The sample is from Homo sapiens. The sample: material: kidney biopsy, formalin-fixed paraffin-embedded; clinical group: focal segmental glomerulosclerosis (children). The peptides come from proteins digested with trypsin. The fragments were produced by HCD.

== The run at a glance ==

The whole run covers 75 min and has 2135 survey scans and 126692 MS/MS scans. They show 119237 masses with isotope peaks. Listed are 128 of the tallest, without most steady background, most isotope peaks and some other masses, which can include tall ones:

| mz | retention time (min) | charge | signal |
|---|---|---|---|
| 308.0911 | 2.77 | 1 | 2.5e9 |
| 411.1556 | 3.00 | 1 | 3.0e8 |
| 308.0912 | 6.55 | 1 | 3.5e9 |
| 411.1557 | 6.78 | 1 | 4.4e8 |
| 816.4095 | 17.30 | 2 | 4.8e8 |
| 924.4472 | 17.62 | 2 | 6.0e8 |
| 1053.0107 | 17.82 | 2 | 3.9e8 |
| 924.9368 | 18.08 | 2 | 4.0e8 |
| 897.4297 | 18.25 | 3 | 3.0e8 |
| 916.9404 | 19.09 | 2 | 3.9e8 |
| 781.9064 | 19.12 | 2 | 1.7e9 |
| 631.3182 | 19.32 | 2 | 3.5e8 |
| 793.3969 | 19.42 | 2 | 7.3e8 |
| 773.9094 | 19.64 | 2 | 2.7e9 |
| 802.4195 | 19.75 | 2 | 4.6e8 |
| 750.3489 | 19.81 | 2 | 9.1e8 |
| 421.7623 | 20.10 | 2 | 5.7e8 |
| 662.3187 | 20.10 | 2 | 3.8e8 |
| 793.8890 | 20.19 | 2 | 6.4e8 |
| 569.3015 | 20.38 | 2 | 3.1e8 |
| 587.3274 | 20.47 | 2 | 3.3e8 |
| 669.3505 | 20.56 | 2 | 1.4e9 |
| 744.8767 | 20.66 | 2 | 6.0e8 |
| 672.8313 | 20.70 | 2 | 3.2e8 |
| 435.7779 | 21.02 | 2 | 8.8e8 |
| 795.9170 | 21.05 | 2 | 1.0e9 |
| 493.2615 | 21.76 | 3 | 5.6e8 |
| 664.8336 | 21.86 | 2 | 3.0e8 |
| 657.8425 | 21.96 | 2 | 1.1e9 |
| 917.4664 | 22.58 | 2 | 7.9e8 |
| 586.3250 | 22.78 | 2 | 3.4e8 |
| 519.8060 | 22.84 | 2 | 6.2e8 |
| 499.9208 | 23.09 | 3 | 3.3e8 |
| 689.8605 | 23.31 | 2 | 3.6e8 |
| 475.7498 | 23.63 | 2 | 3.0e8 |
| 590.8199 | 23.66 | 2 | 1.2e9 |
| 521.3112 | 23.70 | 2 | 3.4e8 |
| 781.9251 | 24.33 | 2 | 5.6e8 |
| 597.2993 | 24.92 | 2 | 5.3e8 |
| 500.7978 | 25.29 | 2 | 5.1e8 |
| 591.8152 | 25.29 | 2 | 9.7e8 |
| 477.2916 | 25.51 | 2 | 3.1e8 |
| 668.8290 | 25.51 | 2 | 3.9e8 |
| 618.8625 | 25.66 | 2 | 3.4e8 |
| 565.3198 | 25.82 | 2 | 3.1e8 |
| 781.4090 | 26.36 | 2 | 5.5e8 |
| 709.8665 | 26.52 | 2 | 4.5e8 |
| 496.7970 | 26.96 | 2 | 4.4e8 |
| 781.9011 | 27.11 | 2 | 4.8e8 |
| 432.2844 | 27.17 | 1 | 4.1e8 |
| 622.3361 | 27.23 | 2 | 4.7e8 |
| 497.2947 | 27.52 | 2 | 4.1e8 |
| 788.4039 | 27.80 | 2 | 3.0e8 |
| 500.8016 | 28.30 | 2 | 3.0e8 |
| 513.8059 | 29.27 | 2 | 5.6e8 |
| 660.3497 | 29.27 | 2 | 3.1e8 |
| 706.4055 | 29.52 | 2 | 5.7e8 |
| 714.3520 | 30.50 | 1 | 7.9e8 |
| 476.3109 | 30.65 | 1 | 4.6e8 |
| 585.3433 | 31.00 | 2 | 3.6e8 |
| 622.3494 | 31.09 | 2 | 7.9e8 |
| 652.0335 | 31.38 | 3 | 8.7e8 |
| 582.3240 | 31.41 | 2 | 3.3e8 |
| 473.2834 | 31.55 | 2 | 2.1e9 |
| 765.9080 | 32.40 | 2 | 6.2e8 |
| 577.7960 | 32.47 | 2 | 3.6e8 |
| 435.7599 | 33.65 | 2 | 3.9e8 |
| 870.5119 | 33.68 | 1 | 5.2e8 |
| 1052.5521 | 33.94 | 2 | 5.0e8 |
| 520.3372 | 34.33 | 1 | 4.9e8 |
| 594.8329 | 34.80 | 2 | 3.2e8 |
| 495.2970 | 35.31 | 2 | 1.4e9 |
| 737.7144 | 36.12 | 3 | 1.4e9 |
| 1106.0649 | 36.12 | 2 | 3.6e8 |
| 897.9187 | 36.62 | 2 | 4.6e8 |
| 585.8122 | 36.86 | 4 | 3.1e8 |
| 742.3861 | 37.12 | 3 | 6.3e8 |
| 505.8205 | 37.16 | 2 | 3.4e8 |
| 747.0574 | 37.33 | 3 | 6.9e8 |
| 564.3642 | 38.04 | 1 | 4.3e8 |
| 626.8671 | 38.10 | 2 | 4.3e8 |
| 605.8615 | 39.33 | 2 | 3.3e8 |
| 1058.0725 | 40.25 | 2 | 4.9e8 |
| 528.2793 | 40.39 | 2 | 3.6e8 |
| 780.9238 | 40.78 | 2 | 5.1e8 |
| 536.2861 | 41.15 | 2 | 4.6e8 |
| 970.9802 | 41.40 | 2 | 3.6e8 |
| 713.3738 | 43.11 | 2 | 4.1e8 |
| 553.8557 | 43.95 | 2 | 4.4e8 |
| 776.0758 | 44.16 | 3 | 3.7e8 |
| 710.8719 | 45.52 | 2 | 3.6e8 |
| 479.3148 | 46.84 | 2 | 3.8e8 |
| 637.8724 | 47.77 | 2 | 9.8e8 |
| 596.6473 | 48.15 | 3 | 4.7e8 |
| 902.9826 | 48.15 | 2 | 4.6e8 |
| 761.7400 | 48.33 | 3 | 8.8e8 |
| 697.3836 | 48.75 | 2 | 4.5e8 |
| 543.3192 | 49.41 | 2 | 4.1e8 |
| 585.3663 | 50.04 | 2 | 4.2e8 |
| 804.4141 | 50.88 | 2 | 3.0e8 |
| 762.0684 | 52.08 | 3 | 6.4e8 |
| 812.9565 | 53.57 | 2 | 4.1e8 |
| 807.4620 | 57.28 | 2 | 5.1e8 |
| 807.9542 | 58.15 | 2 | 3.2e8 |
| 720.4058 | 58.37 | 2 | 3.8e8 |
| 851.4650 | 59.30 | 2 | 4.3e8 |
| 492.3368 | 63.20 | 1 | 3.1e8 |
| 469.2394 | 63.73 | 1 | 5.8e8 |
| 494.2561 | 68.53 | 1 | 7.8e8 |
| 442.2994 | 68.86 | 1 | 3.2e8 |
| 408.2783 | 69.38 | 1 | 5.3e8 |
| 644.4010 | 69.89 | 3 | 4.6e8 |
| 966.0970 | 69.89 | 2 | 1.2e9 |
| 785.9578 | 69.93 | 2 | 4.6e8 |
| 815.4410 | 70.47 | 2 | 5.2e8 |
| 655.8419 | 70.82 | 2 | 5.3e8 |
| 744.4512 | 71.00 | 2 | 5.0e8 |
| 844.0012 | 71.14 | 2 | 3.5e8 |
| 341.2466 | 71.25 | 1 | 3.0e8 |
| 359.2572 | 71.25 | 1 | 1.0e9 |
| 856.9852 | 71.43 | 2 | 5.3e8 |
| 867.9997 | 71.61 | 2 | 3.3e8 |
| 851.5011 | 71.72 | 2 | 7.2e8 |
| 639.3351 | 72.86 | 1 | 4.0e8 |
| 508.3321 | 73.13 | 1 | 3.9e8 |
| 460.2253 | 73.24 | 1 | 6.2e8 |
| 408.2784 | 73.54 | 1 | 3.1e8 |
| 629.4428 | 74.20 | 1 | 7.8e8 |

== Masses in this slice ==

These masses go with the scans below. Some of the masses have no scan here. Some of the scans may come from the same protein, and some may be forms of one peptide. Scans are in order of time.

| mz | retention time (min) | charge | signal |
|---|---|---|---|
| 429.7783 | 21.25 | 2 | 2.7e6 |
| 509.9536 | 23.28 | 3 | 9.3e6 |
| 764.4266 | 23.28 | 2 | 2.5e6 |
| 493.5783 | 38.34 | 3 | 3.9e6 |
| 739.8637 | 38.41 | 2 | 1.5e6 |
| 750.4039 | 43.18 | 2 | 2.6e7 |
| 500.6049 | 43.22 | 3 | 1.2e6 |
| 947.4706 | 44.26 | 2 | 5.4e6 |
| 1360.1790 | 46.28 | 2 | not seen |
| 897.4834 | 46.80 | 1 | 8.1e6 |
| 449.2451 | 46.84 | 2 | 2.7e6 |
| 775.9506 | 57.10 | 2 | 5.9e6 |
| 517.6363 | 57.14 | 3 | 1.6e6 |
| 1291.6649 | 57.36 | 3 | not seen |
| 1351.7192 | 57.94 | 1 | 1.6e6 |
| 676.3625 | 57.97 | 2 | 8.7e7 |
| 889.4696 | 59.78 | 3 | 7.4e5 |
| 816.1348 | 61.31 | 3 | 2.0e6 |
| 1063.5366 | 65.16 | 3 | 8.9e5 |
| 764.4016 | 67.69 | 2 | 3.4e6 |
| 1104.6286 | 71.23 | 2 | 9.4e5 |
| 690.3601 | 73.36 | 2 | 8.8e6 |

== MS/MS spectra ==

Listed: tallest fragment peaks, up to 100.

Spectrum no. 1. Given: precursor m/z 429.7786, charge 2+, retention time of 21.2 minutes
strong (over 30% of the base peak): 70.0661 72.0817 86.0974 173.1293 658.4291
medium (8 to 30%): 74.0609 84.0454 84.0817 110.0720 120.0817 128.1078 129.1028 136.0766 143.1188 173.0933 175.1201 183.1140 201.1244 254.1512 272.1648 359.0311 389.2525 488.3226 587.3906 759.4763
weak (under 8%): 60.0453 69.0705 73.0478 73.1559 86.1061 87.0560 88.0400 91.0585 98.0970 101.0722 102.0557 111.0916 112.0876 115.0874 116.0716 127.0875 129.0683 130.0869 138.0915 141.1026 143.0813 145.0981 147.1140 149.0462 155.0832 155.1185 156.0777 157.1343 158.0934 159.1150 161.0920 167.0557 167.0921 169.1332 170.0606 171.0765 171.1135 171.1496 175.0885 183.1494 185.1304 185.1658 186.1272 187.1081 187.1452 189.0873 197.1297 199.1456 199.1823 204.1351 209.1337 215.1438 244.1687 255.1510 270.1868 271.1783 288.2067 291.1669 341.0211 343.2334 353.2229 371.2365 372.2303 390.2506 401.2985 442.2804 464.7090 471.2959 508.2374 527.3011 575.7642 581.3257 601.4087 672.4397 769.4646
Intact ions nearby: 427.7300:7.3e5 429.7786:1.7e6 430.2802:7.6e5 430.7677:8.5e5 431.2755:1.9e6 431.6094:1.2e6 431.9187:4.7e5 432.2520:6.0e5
Marked peaks: 175.1201 -> y1+ | 288.2067 -> y2+ | 389.2525 -> y3+ | 488.3226 -> y4+ | 587.3906 -> y5+ | 658.4291 -> y6+ | 759.4763 -> y7+ | 201.1244 -> b2+ | 272.1648 -> b3+ | 158.0934 -> y1-NH3+ | 271.1783 -> y2-NH3+ | 372.2303 -> y3-NH3+ | 471.2959 -> y4-NH3+ | 183.1140 -> b2-H2O+ | 254.1512 -> b3-H2O+ | 353.2229 -> b4-H2O+ | 173.1293 -> a2+ | 244.1687 -> a3+ | 143.1188 -> internal-AV-CO | 145.0981 -> internal-TA-CO | 155.0832 -> internal-TA-H2O | 171.1135 -> internal-AV | 171.1496 -> internal-VV-CO | 173.0933 -> internal-TA | 199.1456 -> internal-VV | 72.0817 -> V immonium | 74.0609 -> T immonium | 86.0974 -> L/I immonium | 112.0876 -> R-NH3 immonium
Matches:
* VTAVVTLR - 99%
Protein: Malonate--CoA ligase ACSF3, mitochondrial (ACSF3, Q4G176)

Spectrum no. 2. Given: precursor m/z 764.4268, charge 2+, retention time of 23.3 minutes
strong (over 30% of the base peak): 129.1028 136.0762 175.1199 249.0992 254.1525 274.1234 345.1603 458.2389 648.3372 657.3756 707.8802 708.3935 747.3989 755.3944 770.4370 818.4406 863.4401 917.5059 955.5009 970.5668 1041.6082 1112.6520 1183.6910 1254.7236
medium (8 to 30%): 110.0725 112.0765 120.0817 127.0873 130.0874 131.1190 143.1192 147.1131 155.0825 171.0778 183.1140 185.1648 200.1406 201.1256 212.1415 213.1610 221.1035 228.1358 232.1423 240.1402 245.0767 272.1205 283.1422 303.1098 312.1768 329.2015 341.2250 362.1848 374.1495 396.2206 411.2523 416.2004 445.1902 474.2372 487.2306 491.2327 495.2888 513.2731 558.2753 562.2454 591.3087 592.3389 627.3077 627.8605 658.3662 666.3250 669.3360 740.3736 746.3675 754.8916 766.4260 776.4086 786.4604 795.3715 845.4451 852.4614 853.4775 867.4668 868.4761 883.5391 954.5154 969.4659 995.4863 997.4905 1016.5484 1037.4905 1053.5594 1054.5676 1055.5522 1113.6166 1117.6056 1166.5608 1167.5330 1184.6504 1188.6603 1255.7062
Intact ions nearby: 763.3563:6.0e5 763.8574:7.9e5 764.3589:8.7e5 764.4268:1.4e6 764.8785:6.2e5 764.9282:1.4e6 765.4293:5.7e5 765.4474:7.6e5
Marked peaks: 175.1199 -> y1+ | 458.2389 -> y4+ | 657.3756 -> y6+ | 770.4370 -> y7+ | 883.5391 -> y8+ | 970.5668 -> y9+ | 1041.6082 -> y10+ | 1112.6520 -> y11+ | 1183.6910 -> y12+ | 592.3389 -> y12++ | 1254.7236 -> y13+ | 627.8605 -> y13++ | 707.8802 -> y14++ | 274.1234 -> b2+ | 345.1603 -> b3+ | 416.2004 -> b4+ | 487.2306 -> b5+ | 558.2753 -> b6+ | 740.3736 -> b8-H2O+ | 1053.5594 -> b11-NH3+ | 374.1495 -> internal-C[Carbamidomethyl]AAA
Matches:
* LC[Carbamidomethyl]AAAASILGK[Methyl]PADR - 85%
Protein: D-dopachrome decarboxylase (DDT, P30046) (or a close relative)

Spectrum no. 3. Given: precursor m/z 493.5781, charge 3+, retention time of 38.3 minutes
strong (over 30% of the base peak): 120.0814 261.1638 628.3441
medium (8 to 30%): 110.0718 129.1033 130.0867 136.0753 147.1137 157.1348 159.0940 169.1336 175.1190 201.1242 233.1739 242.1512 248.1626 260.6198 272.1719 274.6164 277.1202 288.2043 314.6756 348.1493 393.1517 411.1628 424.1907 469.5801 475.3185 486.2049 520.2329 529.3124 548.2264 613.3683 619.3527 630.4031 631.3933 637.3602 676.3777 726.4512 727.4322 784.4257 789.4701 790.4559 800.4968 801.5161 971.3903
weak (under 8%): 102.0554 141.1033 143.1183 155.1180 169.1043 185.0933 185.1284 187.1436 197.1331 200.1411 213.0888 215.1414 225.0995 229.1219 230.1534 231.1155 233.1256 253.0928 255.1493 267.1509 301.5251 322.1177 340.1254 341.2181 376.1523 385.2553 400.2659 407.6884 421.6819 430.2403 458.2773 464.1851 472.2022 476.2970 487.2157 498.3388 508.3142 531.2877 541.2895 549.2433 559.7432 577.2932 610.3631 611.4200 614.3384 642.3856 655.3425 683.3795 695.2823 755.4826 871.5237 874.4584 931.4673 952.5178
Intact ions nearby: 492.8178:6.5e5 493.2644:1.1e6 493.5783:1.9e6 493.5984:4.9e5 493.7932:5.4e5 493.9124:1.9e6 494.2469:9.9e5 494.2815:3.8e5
Marked peaks: 147.1137 -> y1+ | 248.1626 -> y2+ | 508.3142 -> y4+ | 637.3602 -> y5+ | 784.4257 -> y6+ | 253.0928 -> b2+ | 340.1254 -> b3+ | 411.1628 -> b4+ | 548.2264 -> b5+ | 274.6164 -> b5++ | 695.2823 -> b6+ | 348.1493 -> b6++ | 421.6819 -> b7++ | 971.3903 -> b8+ | 486.2049 -> b8++ | 559.7432 -> b9++ | 129.1033 -> y1-H2O+ | 130.0867 -> y1-NH3+ | 230.1534 -> y2-H2O+ | 619.3527 -> y5-H2O+ | 322.1177 -> b3-H2O+ | 393.1517 -> b4-H2O+ | 225.0995 -> a2+ | 424.1907 -> internal-FFE | 102.0554 -> E immonium | 110.0718 -> H immonium | 120.0814 -> F immonium
Matches:
* [Formyl]-SHSAHFFEFLTK - 90%
Protein: D-dopachrome decarboxylase (DDT, P30046) (or a close relative)

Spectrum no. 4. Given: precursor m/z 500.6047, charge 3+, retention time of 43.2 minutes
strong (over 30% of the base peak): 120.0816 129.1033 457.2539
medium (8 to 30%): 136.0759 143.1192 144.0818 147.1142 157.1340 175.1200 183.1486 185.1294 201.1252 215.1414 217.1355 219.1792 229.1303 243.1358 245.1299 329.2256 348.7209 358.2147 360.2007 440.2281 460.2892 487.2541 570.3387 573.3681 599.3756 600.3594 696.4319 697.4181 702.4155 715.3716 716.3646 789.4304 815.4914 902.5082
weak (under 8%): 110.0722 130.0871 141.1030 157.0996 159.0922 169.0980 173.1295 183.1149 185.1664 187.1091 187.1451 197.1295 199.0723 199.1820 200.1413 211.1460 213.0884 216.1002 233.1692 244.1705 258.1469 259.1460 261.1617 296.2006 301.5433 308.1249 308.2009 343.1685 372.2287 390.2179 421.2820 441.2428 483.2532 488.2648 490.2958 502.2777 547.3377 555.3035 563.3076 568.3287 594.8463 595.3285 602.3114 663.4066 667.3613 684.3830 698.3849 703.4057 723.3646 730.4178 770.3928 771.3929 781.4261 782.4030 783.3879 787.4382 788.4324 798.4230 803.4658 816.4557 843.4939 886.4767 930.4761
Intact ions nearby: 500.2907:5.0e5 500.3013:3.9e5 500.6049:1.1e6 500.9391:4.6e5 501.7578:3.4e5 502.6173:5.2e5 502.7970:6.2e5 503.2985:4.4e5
Marked peaks: 175.1200 -> y1+ | 360.2007 -> y3+ | 457.2539 -> y4+ | 229.1303 -> y4++ | 570.3387 -> y5+ | 684.3830 -> y6+ | 245.1299 -> b2+ | 358.2147 -> b3+ | 487.2541 -> b4+ | 715.3716 -> b6+ | 440.2281 -> y4-NH3+ | 667.3613 -> y6-NH3+ | 217.1355 -> a2+ | 120.0816 -> F immonium
Matches:
* PFLELDTNLPANR - 99%
Protein: D-dopachrome decarboxylase (DDT, P30046) (or a close relative)

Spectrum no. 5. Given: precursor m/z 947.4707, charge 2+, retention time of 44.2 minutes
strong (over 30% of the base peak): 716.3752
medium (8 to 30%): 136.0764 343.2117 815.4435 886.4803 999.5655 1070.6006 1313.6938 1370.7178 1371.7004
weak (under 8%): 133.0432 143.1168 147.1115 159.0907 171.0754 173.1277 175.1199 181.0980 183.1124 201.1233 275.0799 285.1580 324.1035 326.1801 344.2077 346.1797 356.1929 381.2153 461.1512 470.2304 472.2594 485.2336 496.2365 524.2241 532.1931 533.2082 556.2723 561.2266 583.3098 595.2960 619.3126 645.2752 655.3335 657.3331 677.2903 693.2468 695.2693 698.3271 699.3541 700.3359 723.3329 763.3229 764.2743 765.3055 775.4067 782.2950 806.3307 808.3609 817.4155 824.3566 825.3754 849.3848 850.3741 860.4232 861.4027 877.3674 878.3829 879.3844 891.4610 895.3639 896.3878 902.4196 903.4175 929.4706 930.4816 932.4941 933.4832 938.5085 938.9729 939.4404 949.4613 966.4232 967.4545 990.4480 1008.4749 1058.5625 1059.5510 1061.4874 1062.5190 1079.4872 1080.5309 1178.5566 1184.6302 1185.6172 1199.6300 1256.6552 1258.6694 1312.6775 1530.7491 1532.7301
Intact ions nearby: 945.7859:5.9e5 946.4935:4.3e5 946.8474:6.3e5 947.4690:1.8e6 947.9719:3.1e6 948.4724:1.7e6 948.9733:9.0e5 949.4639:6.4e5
Marked peaks: 175.1199 -> y1+ | 343.2117 -> y3+ | 472.2594 -> y4+ | 619.3126 -> y5+ | 716.3752 -> y6+ | 815.4435 -> y7+ | 886.4803 -> y8+ | 999.5655 -> y9+ | 1070.6006 -> y10+ | 1199.6300 -> y11+ | 1256.6552 -> y12+ | 1313.6938 -> y13+ | 657.3331 -> y13++ | 1370.7178 -> y14+ | 1530.7491 -> y15+ | 201.1233 -> b2+ | 524.2241 -> b4+ | 695.2693 -> b7+ | 895.3639 -> b9+ | 1079.4872 -> b11+ | 1178.5566 -> b12+ | 326.1801 -> y3-NH3+ | 699.3541 -> y6-NH3+ | 183.1124 -> b2-H2O+ | 346.1797 -> b3-H2O+ | 877.3674 -> b9-H2O+ | 990.4480 -> b10-H2O+ | 1061.4874 -> b11-H2O+ | 173.1277 -> a2+ | 275.0799 -> internal-C[Carbamidomethyl]GG | 324.1035 -> internal-YC[Carbamidomethyl] | 133.0432 -> C(cam) immonium | 136.0764 -> Y immonium
Matches:
* LSYC[Carbamidomethyl]GGGEALAVPFEPAR - 99%
Protein: UPF0598 protein C8orf82 (C8orf82, Q6P1X6)

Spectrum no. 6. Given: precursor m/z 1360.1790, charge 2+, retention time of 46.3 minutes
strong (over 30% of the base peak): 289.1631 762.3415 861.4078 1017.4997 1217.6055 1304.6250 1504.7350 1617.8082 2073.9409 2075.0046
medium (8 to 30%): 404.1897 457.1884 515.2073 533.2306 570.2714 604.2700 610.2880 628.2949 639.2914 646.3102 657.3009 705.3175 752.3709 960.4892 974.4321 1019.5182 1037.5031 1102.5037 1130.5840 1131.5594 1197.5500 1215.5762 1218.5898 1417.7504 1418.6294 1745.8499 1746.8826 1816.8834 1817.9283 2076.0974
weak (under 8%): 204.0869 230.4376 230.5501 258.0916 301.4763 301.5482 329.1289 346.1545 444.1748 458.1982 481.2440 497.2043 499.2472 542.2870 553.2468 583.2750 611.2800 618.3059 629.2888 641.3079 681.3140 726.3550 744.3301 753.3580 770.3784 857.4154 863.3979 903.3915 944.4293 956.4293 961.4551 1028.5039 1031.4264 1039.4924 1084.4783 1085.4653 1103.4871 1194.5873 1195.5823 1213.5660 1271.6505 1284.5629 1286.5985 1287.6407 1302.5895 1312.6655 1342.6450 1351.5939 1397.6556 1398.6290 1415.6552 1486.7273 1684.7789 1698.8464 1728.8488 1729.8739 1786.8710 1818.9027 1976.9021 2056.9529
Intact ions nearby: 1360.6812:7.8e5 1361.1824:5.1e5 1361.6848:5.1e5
Marked peaks: 289.1631 -> y2+ | 404.1897 -> y3+ | 533.2306 -> y4+ | 604.2700 -> y5+ | 705.3175 -> y6+ | 762.3415 -> y7+ | 861.4078 -> y8+ | 960.4892 -> y9+ | 1017.4997 -> y10+ | 1130.5840 -> y11+ | 1217.6055 -> y12+ | 1304.6250 -> y13+ | 1417.7504 -> y14+ | 1504.7350 -> y15+ | 1037.5031 -> y20++ | 646.3102 -> b7+ | 903.3915 -> b9+ | 974.4321 -> b10+ | 1102.5037 -> b11+ | 1215.5762 -> b12+ | 1302.5895 -> b13+ | 744.3301 -> y7-H2O+ | 1287.6407 -> y13-NH3+ | 1486.7273 -> y15-H2O+ | 1728.8488 -> y17-NH3+ | 1028.5039 -> y20-H2O++ | 499.2472 -> b6-H2O+ | 628.2949 -> b7-H2O+ | 956.4293 -> b10-H2O+ | 1084.4783 -> b11-H2O+ | 1085.4653 -> b11-NH3+ | 1197.5500 -> b12-H2O+ | 1397.6556 -> b14-H2O+ | 1398.6290 -> b14-NH3+ | 258.0916 -> internal-PC[Carbamidomethyl] | 329.1289 -> internal-PC[Carbamidomethyl]A | 457.1884 -> internal-PC[Carbamidomethyl]AQ | 570.2714 -> internal-PC[Carbamidomethyl]AQL | 657.3009 -> internal-PC[Carbamidomethyl]AQLS
Matches:
* ALSGSTEPC[Carbamidomethyl]AQLSISSIGVVGTAEDNR - 99%
Protein: D-dopachrome decarboxylase (DDT, P30046) (or a close relative)

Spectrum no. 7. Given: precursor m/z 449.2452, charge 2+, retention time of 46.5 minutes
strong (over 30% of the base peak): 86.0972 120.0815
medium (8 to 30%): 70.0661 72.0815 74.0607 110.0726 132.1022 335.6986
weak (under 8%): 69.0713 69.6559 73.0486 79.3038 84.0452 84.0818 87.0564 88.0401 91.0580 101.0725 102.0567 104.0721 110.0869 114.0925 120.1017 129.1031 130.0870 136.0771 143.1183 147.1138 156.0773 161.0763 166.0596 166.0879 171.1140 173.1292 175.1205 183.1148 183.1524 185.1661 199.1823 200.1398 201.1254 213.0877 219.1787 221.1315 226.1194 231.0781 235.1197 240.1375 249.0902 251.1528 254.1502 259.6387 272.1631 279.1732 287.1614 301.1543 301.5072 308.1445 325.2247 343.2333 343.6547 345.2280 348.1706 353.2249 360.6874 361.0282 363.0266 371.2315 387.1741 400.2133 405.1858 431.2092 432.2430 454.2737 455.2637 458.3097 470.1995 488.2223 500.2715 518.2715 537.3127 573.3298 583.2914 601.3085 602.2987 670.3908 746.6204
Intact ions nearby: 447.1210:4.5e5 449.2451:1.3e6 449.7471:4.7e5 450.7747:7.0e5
Marked peaks: 132.1022 -> y1+ | 279.1732 -> y2+ | 171.1140 -> b2+ | 272.1631 -> b3+ | 371.2315 -> b4+ | 518.2715 -> b5+ | 114.0925 -> y1-H2O+ | 254.1502 -> b3-H2O+ | 353.2249 -> b4-H2O+ | 601.3085 -> b6-H2O+ | 143.1183 -> a2+ | 173.1292 -> internal-TV-CO | 183.1148 -> internal-TV-H2O | 201.1254 -> internal-TV | 249.0902 -> internal-M[Oxidation]T | 405.1858 -> internal-GTVM[Oxidation] | 72.0815 -> V immonium | 74.0607 -> T immonium | 86.0972 -> L/I immonium | 120.0815 -> F immonium
Matches:
* IGTVM[Oxidation]TFL - 99%
Protein: D-dopachrome decarboxylase (DDT, P30046)

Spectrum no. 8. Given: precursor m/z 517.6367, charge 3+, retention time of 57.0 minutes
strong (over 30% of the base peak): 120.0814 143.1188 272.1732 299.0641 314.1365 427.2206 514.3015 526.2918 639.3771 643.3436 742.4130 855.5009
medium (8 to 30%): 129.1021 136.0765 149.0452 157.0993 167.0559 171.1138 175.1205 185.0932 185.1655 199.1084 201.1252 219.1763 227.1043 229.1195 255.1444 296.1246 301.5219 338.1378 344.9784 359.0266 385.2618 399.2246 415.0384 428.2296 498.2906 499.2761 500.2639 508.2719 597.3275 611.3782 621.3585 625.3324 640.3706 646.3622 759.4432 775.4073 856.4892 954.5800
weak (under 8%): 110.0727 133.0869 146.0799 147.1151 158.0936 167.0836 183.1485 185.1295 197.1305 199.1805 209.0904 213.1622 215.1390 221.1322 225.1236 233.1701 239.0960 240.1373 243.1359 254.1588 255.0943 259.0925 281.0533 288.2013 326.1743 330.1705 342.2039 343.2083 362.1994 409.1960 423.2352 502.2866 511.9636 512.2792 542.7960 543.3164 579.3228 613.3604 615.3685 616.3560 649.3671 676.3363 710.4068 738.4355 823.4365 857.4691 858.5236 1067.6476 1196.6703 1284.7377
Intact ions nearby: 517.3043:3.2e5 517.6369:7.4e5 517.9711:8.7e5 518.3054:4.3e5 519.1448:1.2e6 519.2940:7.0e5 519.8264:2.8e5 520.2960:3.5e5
Marked peaks: 175.1205 -> y1+ | 272.1732 -> y2+ | 385.2618 -> y3+ | 514.3015 -> y4+ | 643.3436 -> y5+ | 742.4130 -> y6+ | 855.5009 -> y7+ | 954.5800 -> y8+ | 1067.6476 -> y9+ | 171.1138 -> b2+ | 597.3275 -> b6+ | 158.0936 -> y1-NH3+ | 255.1444 -> y2-NH3+ | 625.3324 -> y5-H2O+ | 579.3228 -> b6-H2O+ | 143.1188 -> a2+ | 511.9636 -> p-NH3+++ | 296.1246 -> internal-PSE-H2O | 314.1365 -> internal-PSE | 330.1705 -> internal-SEL | 342.2039 -> internal-ELV | 427.2206 -> internal-PSEL | 526.2918 -> internal-PSELV | 639.3771 -> internal-PSELVL
Matches:
* AVPSELVLVEEIPR - 99%
Protein: Malonate--CoA ligase ACSF3, mitochondrial (ACSF3, Q4G176)

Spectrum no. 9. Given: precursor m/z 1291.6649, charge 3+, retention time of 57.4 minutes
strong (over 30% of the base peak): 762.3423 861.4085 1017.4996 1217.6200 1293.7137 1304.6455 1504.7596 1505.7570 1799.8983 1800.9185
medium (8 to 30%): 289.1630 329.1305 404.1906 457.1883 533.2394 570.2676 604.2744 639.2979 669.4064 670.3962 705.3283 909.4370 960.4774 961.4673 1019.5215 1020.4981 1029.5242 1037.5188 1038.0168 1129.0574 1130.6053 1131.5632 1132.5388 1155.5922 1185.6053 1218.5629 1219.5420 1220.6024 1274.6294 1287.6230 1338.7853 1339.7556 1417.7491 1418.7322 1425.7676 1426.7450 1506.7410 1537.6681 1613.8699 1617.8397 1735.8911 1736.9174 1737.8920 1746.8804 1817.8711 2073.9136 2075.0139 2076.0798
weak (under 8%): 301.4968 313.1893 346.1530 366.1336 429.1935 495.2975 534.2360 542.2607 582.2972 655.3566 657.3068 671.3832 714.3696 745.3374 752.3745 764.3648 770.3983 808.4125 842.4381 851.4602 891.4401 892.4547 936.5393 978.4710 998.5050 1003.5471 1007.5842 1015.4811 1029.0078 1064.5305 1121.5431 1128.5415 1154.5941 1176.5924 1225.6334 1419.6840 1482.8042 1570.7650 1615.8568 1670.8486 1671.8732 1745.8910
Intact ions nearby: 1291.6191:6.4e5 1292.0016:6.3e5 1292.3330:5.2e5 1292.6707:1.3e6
Against scan 6, the neutral mass is about 1153.63 Da heavier. Recurring here: scan 6's y8+, y9+, y10+, y12+, y13+, y14+, y15+ and y20++.
Marked peaks: 289.1630 -> y2+ | 404.1906 -> y3+ | 533.2394 -> y4+ | 604.2744 -> y5+ | 705.3283 -> y6+ | 762.3423 -> y7+ | 861.4085 -> y8+ | 960.4774 -> y9+ | 1017.4996 -> y10+ | 1217.6200 -> y12+ | 1304.6455 -> y13+ | 1417.7491 -> y14+ | 1504.7596 -> y15+ | 1617.8397 -> y16+ | 1745.8910 -> y17+ | 1037.5188 -> y20++ | 313.1893 -> b3+ | 669.4064 -> b6+ | 1007.5842 -> b10+ | 1425.7676 -> b14+ | 1482.8042 -> b15+ | 1799.8983 -> b18+ | 1029.0078 -> b20++ | 1064.5305 -> b21++ | 1128.5415 -> b22++ | 1670.8486 -> b34++ | 1287.6230 -> y13-NH3+ | 495.2975 -> b5-H2O+ | 1020.4981 -> b20-NH3++ | 1176.5924 -> b23-NH3++ | 329.1305 -> internal-PC[Carbamidomethyl]A | 457.1883 -> internal-PC[Carbamidomethyl]AQ | 657.3068 -> internal-PC[Carbamidomethyl]AQLS | 1038.0168 -> y20++ M+1 | 1505.7570 -> y15+ M+1 | 1746.8804 -> y17+ M+1
Matches:
* VNVTVRPGLAM[Oxidation]ALSGSTEPC[Carbamidomethyl]AQLSISSIGVVGTAEDNR - 99%
Protein: D-dopachrome decarboxylase (DDT, P30046) (or a close relative)

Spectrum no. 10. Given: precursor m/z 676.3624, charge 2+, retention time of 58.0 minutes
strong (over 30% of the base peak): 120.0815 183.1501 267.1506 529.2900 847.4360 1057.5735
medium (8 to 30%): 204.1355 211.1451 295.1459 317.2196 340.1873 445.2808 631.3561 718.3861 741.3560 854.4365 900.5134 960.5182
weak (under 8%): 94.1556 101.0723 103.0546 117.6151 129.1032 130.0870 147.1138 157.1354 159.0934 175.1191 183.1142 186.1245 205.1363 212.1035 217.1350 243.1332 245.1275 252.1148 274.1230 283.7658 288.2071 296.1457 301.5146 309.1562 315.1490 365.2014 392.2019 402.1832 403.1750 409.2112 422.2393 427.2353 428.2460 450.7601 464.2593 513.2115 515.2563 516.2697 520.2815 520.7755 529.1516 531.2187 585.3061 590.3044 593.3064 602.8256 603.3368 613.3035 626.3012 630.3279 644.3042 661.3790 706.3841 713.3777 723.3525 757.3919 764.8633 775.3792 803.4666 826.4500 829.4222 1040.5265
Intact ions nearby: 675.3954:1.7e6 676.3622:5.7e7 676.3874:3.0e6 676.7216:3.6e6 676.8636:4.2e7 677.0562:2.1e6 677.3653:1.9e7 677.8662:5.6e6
Marked peaks: 147.1138 -> y1+ | 204.1355 -> y2+ | 317.2196 -> y3+ | 445.2808 -> y4+ | 631.3561 -> y5+ | 718.3861 -> y6+ | 847.4360 -> y7+ | 960.5182 -> y8+ | 1057.5735 -> y9+ | 529.2900 -> y9++ | 602.8256 -> y10++ | 295.1459 -> b2+ | 392.2019 -> b3+ | 129.1032 -> y1-H2O+ | 130.0870 -> y1-NH3+ | 186.1245 -> y2-H2O+ | 829.4222 -> y7-H2O+ | 520.2815 -> y9-H2O++ | 520.7755 -> y9-NH3++ | 267.1506 -> a2+ | 183.1501 -> internal-PL-CO | 211.1451 -> internal-PL | 217.1350 -> internal-FP-CO | 243.1332 -> internal-LE | 245.1275 -> internal-FP | 315.1490 -> internal-WQ | 340.1873 -> internal-PLE | 613.3035 -> internal-PLESW | 741.3560 -> internal-PLESWQ | 101.0723 -> Q immonium | 120.0815 -> F immonium | 159.0934 -> W immonium | 205.1363 -> y2+ M+1
Matches:
* FFPLESWQIGK - 99%
Protein: D-dopachrome decarboxylase (DDT, P30046)

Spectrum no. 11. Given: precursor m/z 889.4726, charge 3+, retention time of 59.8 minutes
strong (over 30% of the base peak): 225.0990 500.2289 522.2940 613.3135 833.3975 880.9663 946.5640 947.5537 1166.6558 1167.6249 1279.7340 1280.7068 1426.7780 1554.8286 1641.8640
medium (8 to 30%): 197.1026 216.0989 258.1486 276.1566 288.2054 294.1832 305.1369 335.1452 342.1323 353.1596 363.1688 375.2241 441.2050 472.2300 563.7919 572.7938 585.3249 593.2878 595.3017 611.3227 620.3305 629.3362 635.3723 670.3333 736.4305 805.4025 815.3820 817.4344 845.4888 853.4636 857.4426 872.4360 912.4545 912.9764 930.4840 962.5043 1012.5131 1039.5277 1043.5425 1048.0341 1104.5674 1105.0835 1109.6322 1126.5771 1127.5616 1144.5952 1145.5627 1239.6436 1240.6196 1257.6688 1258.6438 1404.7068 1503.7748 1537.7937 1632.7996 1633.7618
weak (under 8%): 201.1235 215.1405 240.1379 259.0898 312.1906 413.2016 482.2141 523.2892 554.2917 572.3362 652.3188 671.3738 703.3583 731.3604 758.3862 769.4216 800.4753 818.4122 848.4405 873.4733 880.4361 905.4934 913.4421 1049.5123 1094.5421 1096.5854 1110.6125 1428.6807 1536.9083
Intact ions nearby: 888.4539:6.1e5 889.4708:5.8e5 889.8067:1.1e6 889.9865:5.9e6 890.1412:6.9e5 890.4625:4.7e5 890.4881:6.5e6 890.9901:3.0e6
Marked peaks: 288.2054 -> y2+ | 930.4840 -> y8+ | 848.4405 -> y15++ | 912.4545 -> y16++ | 1012.5131 -> y18++ | 1048.0341 -> y19++ | 1104.5674 -> y20++ | 259.0898 -> b2+ | 1039.5277 -> y19-NH3++ | 342.1323 -> b3-H2O+
Matches:
* EETVLATVQALQTASH[Carbamidomethyl]LSQQADLR - 30%
Protein: Dolichyl-diphosphooligosaccharide--protein glycosyltransferase subunit 2 (RPN2, P04844), if the peptide is right

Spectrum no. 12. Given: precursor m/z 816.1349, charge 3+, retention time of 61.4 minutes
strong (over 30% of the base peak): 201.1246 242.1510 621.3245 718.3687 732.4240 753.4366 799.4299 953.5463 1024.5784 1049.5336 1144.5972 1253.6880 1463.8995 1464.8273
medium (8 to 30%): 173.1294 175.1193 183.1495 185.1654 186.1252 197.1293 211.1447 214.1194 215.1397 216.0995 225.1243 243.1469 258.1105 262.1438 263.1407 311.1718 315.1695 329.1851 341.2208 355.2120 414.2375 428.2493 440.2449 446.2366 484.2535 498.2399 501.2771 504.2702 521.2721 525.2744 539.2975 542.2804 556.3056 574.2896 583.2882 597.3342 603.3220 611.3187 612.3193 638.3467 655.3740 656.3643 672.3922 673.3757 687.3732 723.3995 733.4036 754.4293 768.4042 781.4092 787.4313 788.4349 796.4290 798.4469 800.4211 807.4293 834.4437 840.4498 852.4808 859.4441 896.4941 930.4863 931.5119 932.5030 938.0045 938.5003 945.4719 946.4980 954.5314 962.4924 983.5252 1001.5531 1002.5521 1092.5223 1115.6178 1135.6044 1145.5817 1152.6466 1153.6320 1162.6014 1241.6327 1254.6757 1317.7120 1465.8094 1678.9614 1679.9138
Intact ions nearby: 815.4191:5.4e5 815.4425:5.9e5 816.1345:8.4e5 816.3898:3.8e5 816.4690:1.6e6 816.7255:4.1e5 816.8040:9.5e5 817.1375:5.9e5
Marked peaks: 355.2120 -> y3+ | 484.2535 -> y4+ | 597.3342 -> y5+ | 753.4366 -> y6+ | 852.4808 -> y7+ | 953.5463 -> y8+ | 1024.5784 -> y9+ | 1152.6466 -> y10+ | 1253.6880 -> y11+ | 732.4240 -> y13++ | 796.4290 -> y14++ | 896.4941 -> y16++ | 242.1510 -> b2+ | 341.2208 -> b3+ | 556.3056 -> b5+ | 655.3740 -> b6+ | 201.1246 -> y2-NH3+ | 504.2702 -> y9-NH3++ | 1135.6044 -> y10-NH3+ | 723.3995 -> y13-H2O++ | 787.4313 -> y14-H2O++ | 225.1243 -> b2-NH3+ | 638.3467 -> b6-NH3+ | 311.1718 -> internal-QVT-H2O | 315.1695 -> internal-VTN | 329.1851 -> internal-QVT | 414.2375 -> internal-VTNV | 428.2493 -> internal-TNVL
Matches:
* LQVTNVLSQPLTQATVK[Formyl]LEHAK - 90%
Protein: Dolichyl-diphosphooligosaccharide--protein glycosyltransferase subunit 2 (RPN2, P04844)

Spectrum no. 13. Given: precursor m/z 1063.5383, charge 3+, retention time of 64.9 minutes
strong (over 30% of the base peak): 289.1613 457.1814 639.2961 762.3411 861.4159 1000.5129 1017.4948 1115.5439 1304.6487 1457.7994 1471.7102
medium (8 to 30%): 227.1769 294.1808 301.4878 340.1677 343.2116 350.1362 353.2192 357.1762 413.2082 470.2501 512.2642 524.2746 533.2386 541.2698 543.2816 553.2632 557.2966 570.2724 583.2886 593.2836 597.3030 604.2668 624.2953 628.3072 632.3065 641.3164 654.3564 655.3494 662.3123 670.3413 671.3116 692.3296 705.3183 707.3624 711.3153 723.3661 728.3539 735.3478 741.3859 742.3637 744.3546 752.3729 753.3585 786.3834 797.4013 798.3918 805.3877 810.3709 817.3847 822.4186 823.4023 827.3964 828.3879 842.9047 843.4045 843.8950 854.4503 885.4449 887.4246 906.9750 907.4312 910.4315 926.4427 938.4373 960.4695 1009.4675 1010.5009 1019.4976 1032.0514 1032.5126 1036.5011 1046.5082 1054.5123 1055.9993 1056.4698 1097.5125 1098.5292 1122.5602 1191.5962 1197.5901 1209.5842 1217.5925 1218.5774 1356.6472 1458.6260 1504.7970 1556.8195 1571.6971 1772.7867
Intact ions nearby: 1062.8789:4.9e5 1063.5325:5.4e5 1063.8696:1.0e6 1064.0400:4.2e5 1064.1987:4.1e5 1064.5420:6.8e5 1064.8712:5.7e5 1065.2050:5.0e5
Relative to scan 6, this peptide measures about 469.25 Da heavier. Recurring here: that scan's y5+, y6+, y7+, y8+, y9+, y10+, y12+ and y13+. Shifted by that mass: scan 6's b7+ to 1115.5439 (b12+ here).
Marked peaks: 289.1613 -> y2+ | 533.2386 -> y4+ | 604.2668 -> y5+ | 705.3183 -> y6+ | 762.3411 -> y7+ | 861.4159 -> y8+ | 960.4695 -> y9+ | 1017.4948 -> y10+ | 1217.5925 -> y12+ | 1304.6487 -> y13+ | 470.2501 -> b5+ | 541.2698 -> b6+ | 654.3564 -> b7+ | 741.3859 -> b8+ | 885.4449 -> b10+ | 1115.5439 -> b12+ | 1571.6971 -> b16+ | 843.4045 -> y8-H2O+ | 1097.5125 -> b12-H2O+ | 570.2724 -> internal-PC[Carbamidomethyl]AQL
Matches:
* PGLAMALSGSTEPC[Carbamidomethyl]AQLSISSIGVVGTAEDNR - 99%
Protein: D-dopachrome decarboxylase (DDT, P30046) (or a close relative)

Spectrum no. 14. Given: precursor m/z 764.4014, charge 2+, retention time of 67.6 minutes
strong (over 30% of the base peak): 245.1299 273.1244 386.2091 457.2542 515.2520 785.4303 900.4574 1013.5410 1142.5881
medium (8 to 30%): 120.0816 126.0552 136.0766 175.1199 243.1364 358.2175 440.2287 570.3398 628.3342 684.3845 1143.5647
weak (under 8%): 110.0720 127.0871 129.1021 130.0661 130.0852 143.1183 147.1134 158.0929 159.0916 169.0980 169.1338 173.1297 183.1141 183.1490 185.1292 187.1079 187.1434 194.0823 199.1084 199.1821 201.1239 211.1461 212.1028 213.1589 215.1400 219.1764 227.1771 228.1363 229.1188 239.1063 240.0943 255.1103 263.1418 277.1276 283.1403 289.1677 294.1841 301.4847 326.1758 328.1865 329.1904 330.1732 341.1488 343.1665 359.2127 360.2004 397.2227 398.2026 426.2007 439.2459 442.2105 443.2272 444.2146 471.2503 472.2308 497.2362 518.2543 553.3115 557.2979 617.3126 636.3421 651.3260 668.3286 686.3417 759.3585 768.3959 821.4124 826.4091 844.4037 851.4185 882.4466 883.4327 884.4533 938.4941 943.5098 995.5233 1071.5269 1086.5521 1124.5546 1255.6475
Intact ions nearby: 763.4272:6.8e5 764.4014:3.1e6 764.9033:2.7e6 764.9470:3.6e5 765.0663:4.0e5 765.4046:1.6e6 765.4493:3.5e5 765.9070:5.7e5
Relative to scan 4, this peptide measures about 28.00 Da heavier. The peaks in common include scan 4's y1+, y3+, y4+, y5+ and y6+. Moved by the same mass: that scan's b2+ to 273.1244, b3+ to 386.2091, b4+ to 515.2520.
Marked peaks: 175.1199 -> y1+ | 360.2004 -> y3+ | 457.2542 -> y4+ | 570.3398 -> y5+ | 684.3845 -> y6+ | 785.4303 -> y7+ | 900.4574 -> y8+ | 1013.5410 -> y9+ | 1142.5881 -> y10+ | 126.0552 -> b1+ | 273.1244 -> b2+ | 386.2091 -> b3+ | 515.2520 -> b4+ | 628.3342 -> b5+ | 844.4037 -> b7+ | 158.0929 -> y1-NH3+ | 439.2459 -> y4-H2O+ | 440.2287 -> y4-NH3+ | 553.3115 -> y5-NH3+ | 768.3959 -> y7-NH3+ | 882.4466 -> y8-H2O+ | 883.4327 -> y8-NH3+ | 995.5233 -> y9-H2O+ | 255.1103 -> b2-H2O+ | 497.2362 -> b4-H2O+ | 826.4091 -> b7-H2O+ | 245.1299 -> a2+ | 358.2175 -> a3+ | 169.0980 -> internal-PA | 183.1490 -> internal-LP-CO | 201.1239 -> internal-LD-CO | 211.1461 -> internal-LP | 215.1400 -> internal-LE-CO | 228.1363 -> internal-NL | 229.1188 -> internal-LD | 243.1364 -> internal-LE | 283.1403 -> internal-PAN | 471.2503 -> internal-LELD | 120.0816 -> F immonium
Matches:
* [Formyl]-PFLELDTNLPANR - 90%
Protein: D-dopachrome decarboxylase (DDT, P30046) (or a close relative)

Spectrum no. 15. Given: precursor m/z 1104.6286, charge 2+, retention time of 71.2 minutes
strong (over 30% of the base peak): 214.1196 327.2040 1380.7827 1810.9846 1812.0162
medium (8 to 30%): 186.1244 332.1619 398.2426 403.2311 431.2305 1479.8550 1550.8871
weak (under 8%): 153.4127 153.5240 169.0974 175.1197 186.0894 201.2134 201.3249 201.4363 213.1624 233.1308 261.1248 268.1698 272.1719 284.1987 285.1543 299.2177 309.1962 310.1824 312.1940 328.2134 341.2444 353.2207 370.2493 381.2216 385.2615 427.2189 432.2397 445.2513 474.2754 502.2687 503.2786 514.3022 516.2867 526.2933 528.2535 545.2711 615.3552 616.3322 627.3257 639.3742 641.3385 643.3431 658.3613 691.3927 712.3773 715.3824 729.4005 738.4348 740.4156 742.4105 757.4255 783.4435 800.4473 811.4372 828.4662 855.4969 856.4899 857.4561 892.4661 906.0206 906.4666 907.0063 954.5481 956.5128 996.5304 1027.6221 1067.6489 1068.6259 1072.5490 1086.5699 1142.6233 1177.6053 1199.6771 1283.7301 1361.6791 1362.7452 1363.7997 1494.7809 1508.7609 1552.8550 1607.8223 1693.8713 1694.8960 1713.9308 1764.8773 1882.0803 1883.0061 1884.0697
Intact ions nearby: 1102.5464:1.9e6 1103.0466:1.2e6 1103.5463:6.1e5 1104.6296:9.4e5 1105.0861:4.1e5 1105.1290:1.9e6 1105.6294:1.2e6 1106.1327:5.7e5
Compared with scan 8, the neutral mass is about 657.35 Da heavier. Recurring here: that scan's y1+, y2+, y3+, y4+, y5+, y6+, y7+ and y9+. Shifted by that mass: that scan's b2+ to 828.4662 (b8+ here).
Marked peaks: 175.1197 -> y1+ | 272.1719 -> y2+ | 385.2615 -> y3+ | 514.3022 -> y4+ | 643.3431 -> y5+ | 742.4105 -> y6+ | 855.4969 -> y7+ | 954.5481 -> y8+ | 1067.6489 -> y9+ | 1283.7301 -> y11+ | 1380.7827 -> y12+ | 1479.8550 -> y13+ | 740.4156 -> y13++ | 1550.8871 -> y14+ | 1713.9308 -> y15+ | 1810.9846 -> y16+ | 214.1196 -> b2+ | 327.2040 -> b3+ | 398.2426 -> b4+ | 658.3613 -> b6+ | 729.4005 -> b7+ | 828.4662 -> b8+ | 1362.7452 -> y12-H2O+ | 309.1962 -> b3-H2O+ | 641.3385 -> b6-NH3+ | 712.3773 -> b7-NH3+ | 811.4372 -> b8-NH3+ | 186.1244 -> a2+ | 370.2493 -> a4+ | 169.0974 -> internal-AP | 213.1624 -> internal-VL | 233.1308 -> internal-PY-CO | 261.1248 -> internal-PY | 284.1987 -> internal-VLA | 332.1619 -> internal-APY | 427.2189 -> internal-PSEL | 431.2305 -> internal-PYAV | 526.2933 -> internal-PSELV | 639.3742 -> internal-PSELVL
Matches:
* NVLAPYAVPSELVLVEEIPR - 99%
Protein: Malonate--CoA ligase ACSF3, mitochondrial (ACSF3, Q4G176)

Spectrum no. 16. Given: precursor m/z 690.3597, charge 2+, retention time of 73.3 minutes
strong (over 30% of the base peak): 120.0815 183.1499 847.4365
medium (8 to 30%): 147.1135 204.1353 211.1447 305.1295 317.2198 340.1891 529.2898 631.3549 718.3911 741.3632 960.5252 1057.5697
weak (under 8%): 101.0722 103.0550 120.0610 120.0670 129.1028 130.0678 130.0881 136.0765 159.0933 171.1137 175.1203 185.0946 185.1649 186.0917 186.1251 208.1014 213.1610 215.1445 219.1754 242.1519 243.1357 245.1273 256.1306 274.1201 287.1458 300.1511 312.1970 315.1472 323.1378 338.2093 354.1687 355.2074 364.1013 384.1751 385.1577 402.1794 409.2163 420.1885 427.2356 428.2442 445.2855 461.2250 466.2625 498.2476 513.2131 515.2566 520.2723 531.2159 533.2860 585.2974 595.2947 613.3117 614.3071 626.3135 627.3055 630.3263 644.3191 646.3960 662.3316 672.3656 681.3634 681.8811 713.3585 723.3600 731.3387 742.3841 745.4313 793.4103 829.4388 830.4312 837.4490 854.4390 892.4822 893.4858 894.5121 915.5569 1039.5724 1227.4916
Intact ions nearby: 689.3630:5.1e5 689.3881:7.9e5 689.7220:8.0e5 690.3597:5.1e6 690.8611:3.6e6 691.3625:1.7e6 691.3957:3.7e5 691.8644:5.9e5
Relative to scan 10, the neutral mass is about 27.99 Da heavier. The peaks in common include scan 10's y3+, y4+, y5+, y6+, y7+, y8+, y9+ and y9++. Shifted by that mass: scan 10's b2+ to 323.1378, b3+ to 420.1885.
Marked peaks: 147.1135 -> y1+ | 204.1353 -> y2+ | 317.2198 -> y3+ | 445.2855 -> y4+ | 631.3549 -> y5+ | 718.3911 -> y6+ | 847.4365 -> y7+ | 960.5252 -> y8+ | 1057.5697 -> y9+ | 529.2898 -> y9++ | 323.1378 -> b2+ | 420.1885 -> b3+ | 533.2860 -> b4+ | 662.3316 -> b5+ | 129.1028 -> y1-H2O+ | 130.0881 -> y1-NH3+ | 186.1251 -> y2-H2O+ | 428.2442 -> y4-NH3+ | 1039.5724 -> y9-H2O+ | 520.2723 -> y9-H2O++ | 305.1295 -> b2-H2O+ | 402.1794 -> b3-H2O+ | 515.2566 -> b4-H2O+ | 644.3191 -> b5-H2O+ | 731.3387 -> b6-H2O+ | 171.1137 -> internal-IG | 183.1499 -> internal-PL-CO | 211.1447 -> internal-PL | 242.1519 -> internal-QI | 243.1357 -> internal-LE | 245.1273 -> internal-FP | 274.1201 -> internal-SW | 315.1472 -> internal-WQ | 340.1891 -> internal-PLE | 741.3632 -> internal-PLESWQ | 101.0722 -> Q immonium | 120.0815 -> F immonium | 159.0933 -> W immonium
Matches:
* [Formyl]-FFPLESWQIGK - 75%
Protein: D-dopachrome decarboxylase (DDT, P30046), if the peptide is right

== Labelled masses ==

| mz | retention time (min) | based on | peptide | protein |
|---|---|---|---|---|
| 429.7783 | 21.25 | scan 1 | VTAVVTLR | ACSF3 |
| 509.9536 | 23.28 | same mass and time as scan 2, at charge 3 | LC[Carbamidomethyl]AAAASILGK[Methyl]PADR | DDT (or a close relative) |
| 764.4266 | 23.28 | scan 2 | LC[Carbamidomethyl]AAAASILGK[Methyl]PADR | DDT (or a close relative) |
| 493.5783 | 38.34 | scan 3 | [Formyl]-SHSAHFFEFLTK | DDT (or a close relative) |
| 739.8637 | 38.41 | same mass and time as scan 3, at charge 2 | [Formyl]-SHSAHFFEFLTK | DDT (or a close relative) |
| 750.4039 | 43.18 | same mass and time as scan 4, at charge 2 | PFLELDTNLPANR | DDT (or a close relative) |
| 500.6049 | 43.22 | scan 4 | PFLELDTNLPANR | DDT (or a close relative) |
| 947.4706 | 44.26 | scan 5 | LSYC[Carbamidomethyl]GGGEALAVPFEPAR | C8orf82 |
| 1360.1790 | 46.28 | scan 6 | ALSGSTEPC[Carbamidomethyl]AQLSISSIGVVGTAEDNR | DDT (or a close relative) |
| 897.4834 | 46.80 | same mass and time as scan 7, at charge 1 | IGTVM[Oxidation]TFL | DDT |
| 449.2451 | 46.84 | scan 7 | IGTVM[Oxidation]TFL | DDT |
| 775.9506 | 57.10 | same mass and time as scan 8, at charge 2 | AVPSELVLVEEIPR | ACSF3 |
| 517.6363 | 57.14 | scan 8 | AVPSELVLVEEIPR | ACSF3 |
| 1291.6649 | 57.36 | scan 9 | VNVTVRPGLAM[Oxidation]ALSGSTEPC[Carbamidomethyl]AQLSISSIGVVGTAEDNR | DDT (or a close relative) |
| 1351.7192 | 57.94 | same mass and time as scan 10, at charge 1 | FFPLESWQIGK | DDT |
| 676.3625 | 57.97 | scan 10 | FFPLESWQIGK | DDT |
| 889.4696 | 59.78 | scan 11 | EETVLATVQALQTASH[Carbamidomethyl]LSQQADLR (only a guess) | RPN2, if the peptide is right |
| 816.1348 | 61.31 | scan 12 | LQVTNVLSQPLTQATVK[Formyl]LEHAK | RPN2 |
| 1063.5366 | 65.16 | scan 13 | PGLAMALSGSTEPC[Carbamidomethyl]AQLSISSIGVVGTAEDNR | DDT (or a close relative) |
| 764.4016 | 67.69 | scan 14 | [Formyl]-PFLELDTNLPANR | DDT (or a close relative) |
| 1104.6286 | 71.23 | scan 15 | NVLAPYAVPSELVLVEEIPR | ACSF3 |
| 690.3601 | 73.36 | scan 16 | [Formyl]-FFPLESWQIGK (uncertain) | DDT, if the peptide is right |

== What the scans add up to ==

- Scans 1, 8 and 15: 3 peptides of Malonate--CoA ligase ACSF3, mitochondrial (ACSF3, Q4G176). These scans cover residues 516-523 and 539-558 of its 576 residues.
- Scans 2, 3, 4, 6, 7, 9, 10, 13 and 14: 8 peptides of D-dopachrome decarboxylase (DDT, P30046). These scans cover residues 2-14, 23-87 and 100-118 of its 118 residues. 6 of the peptides could also come from a close relative. Scan 16 may belong here too.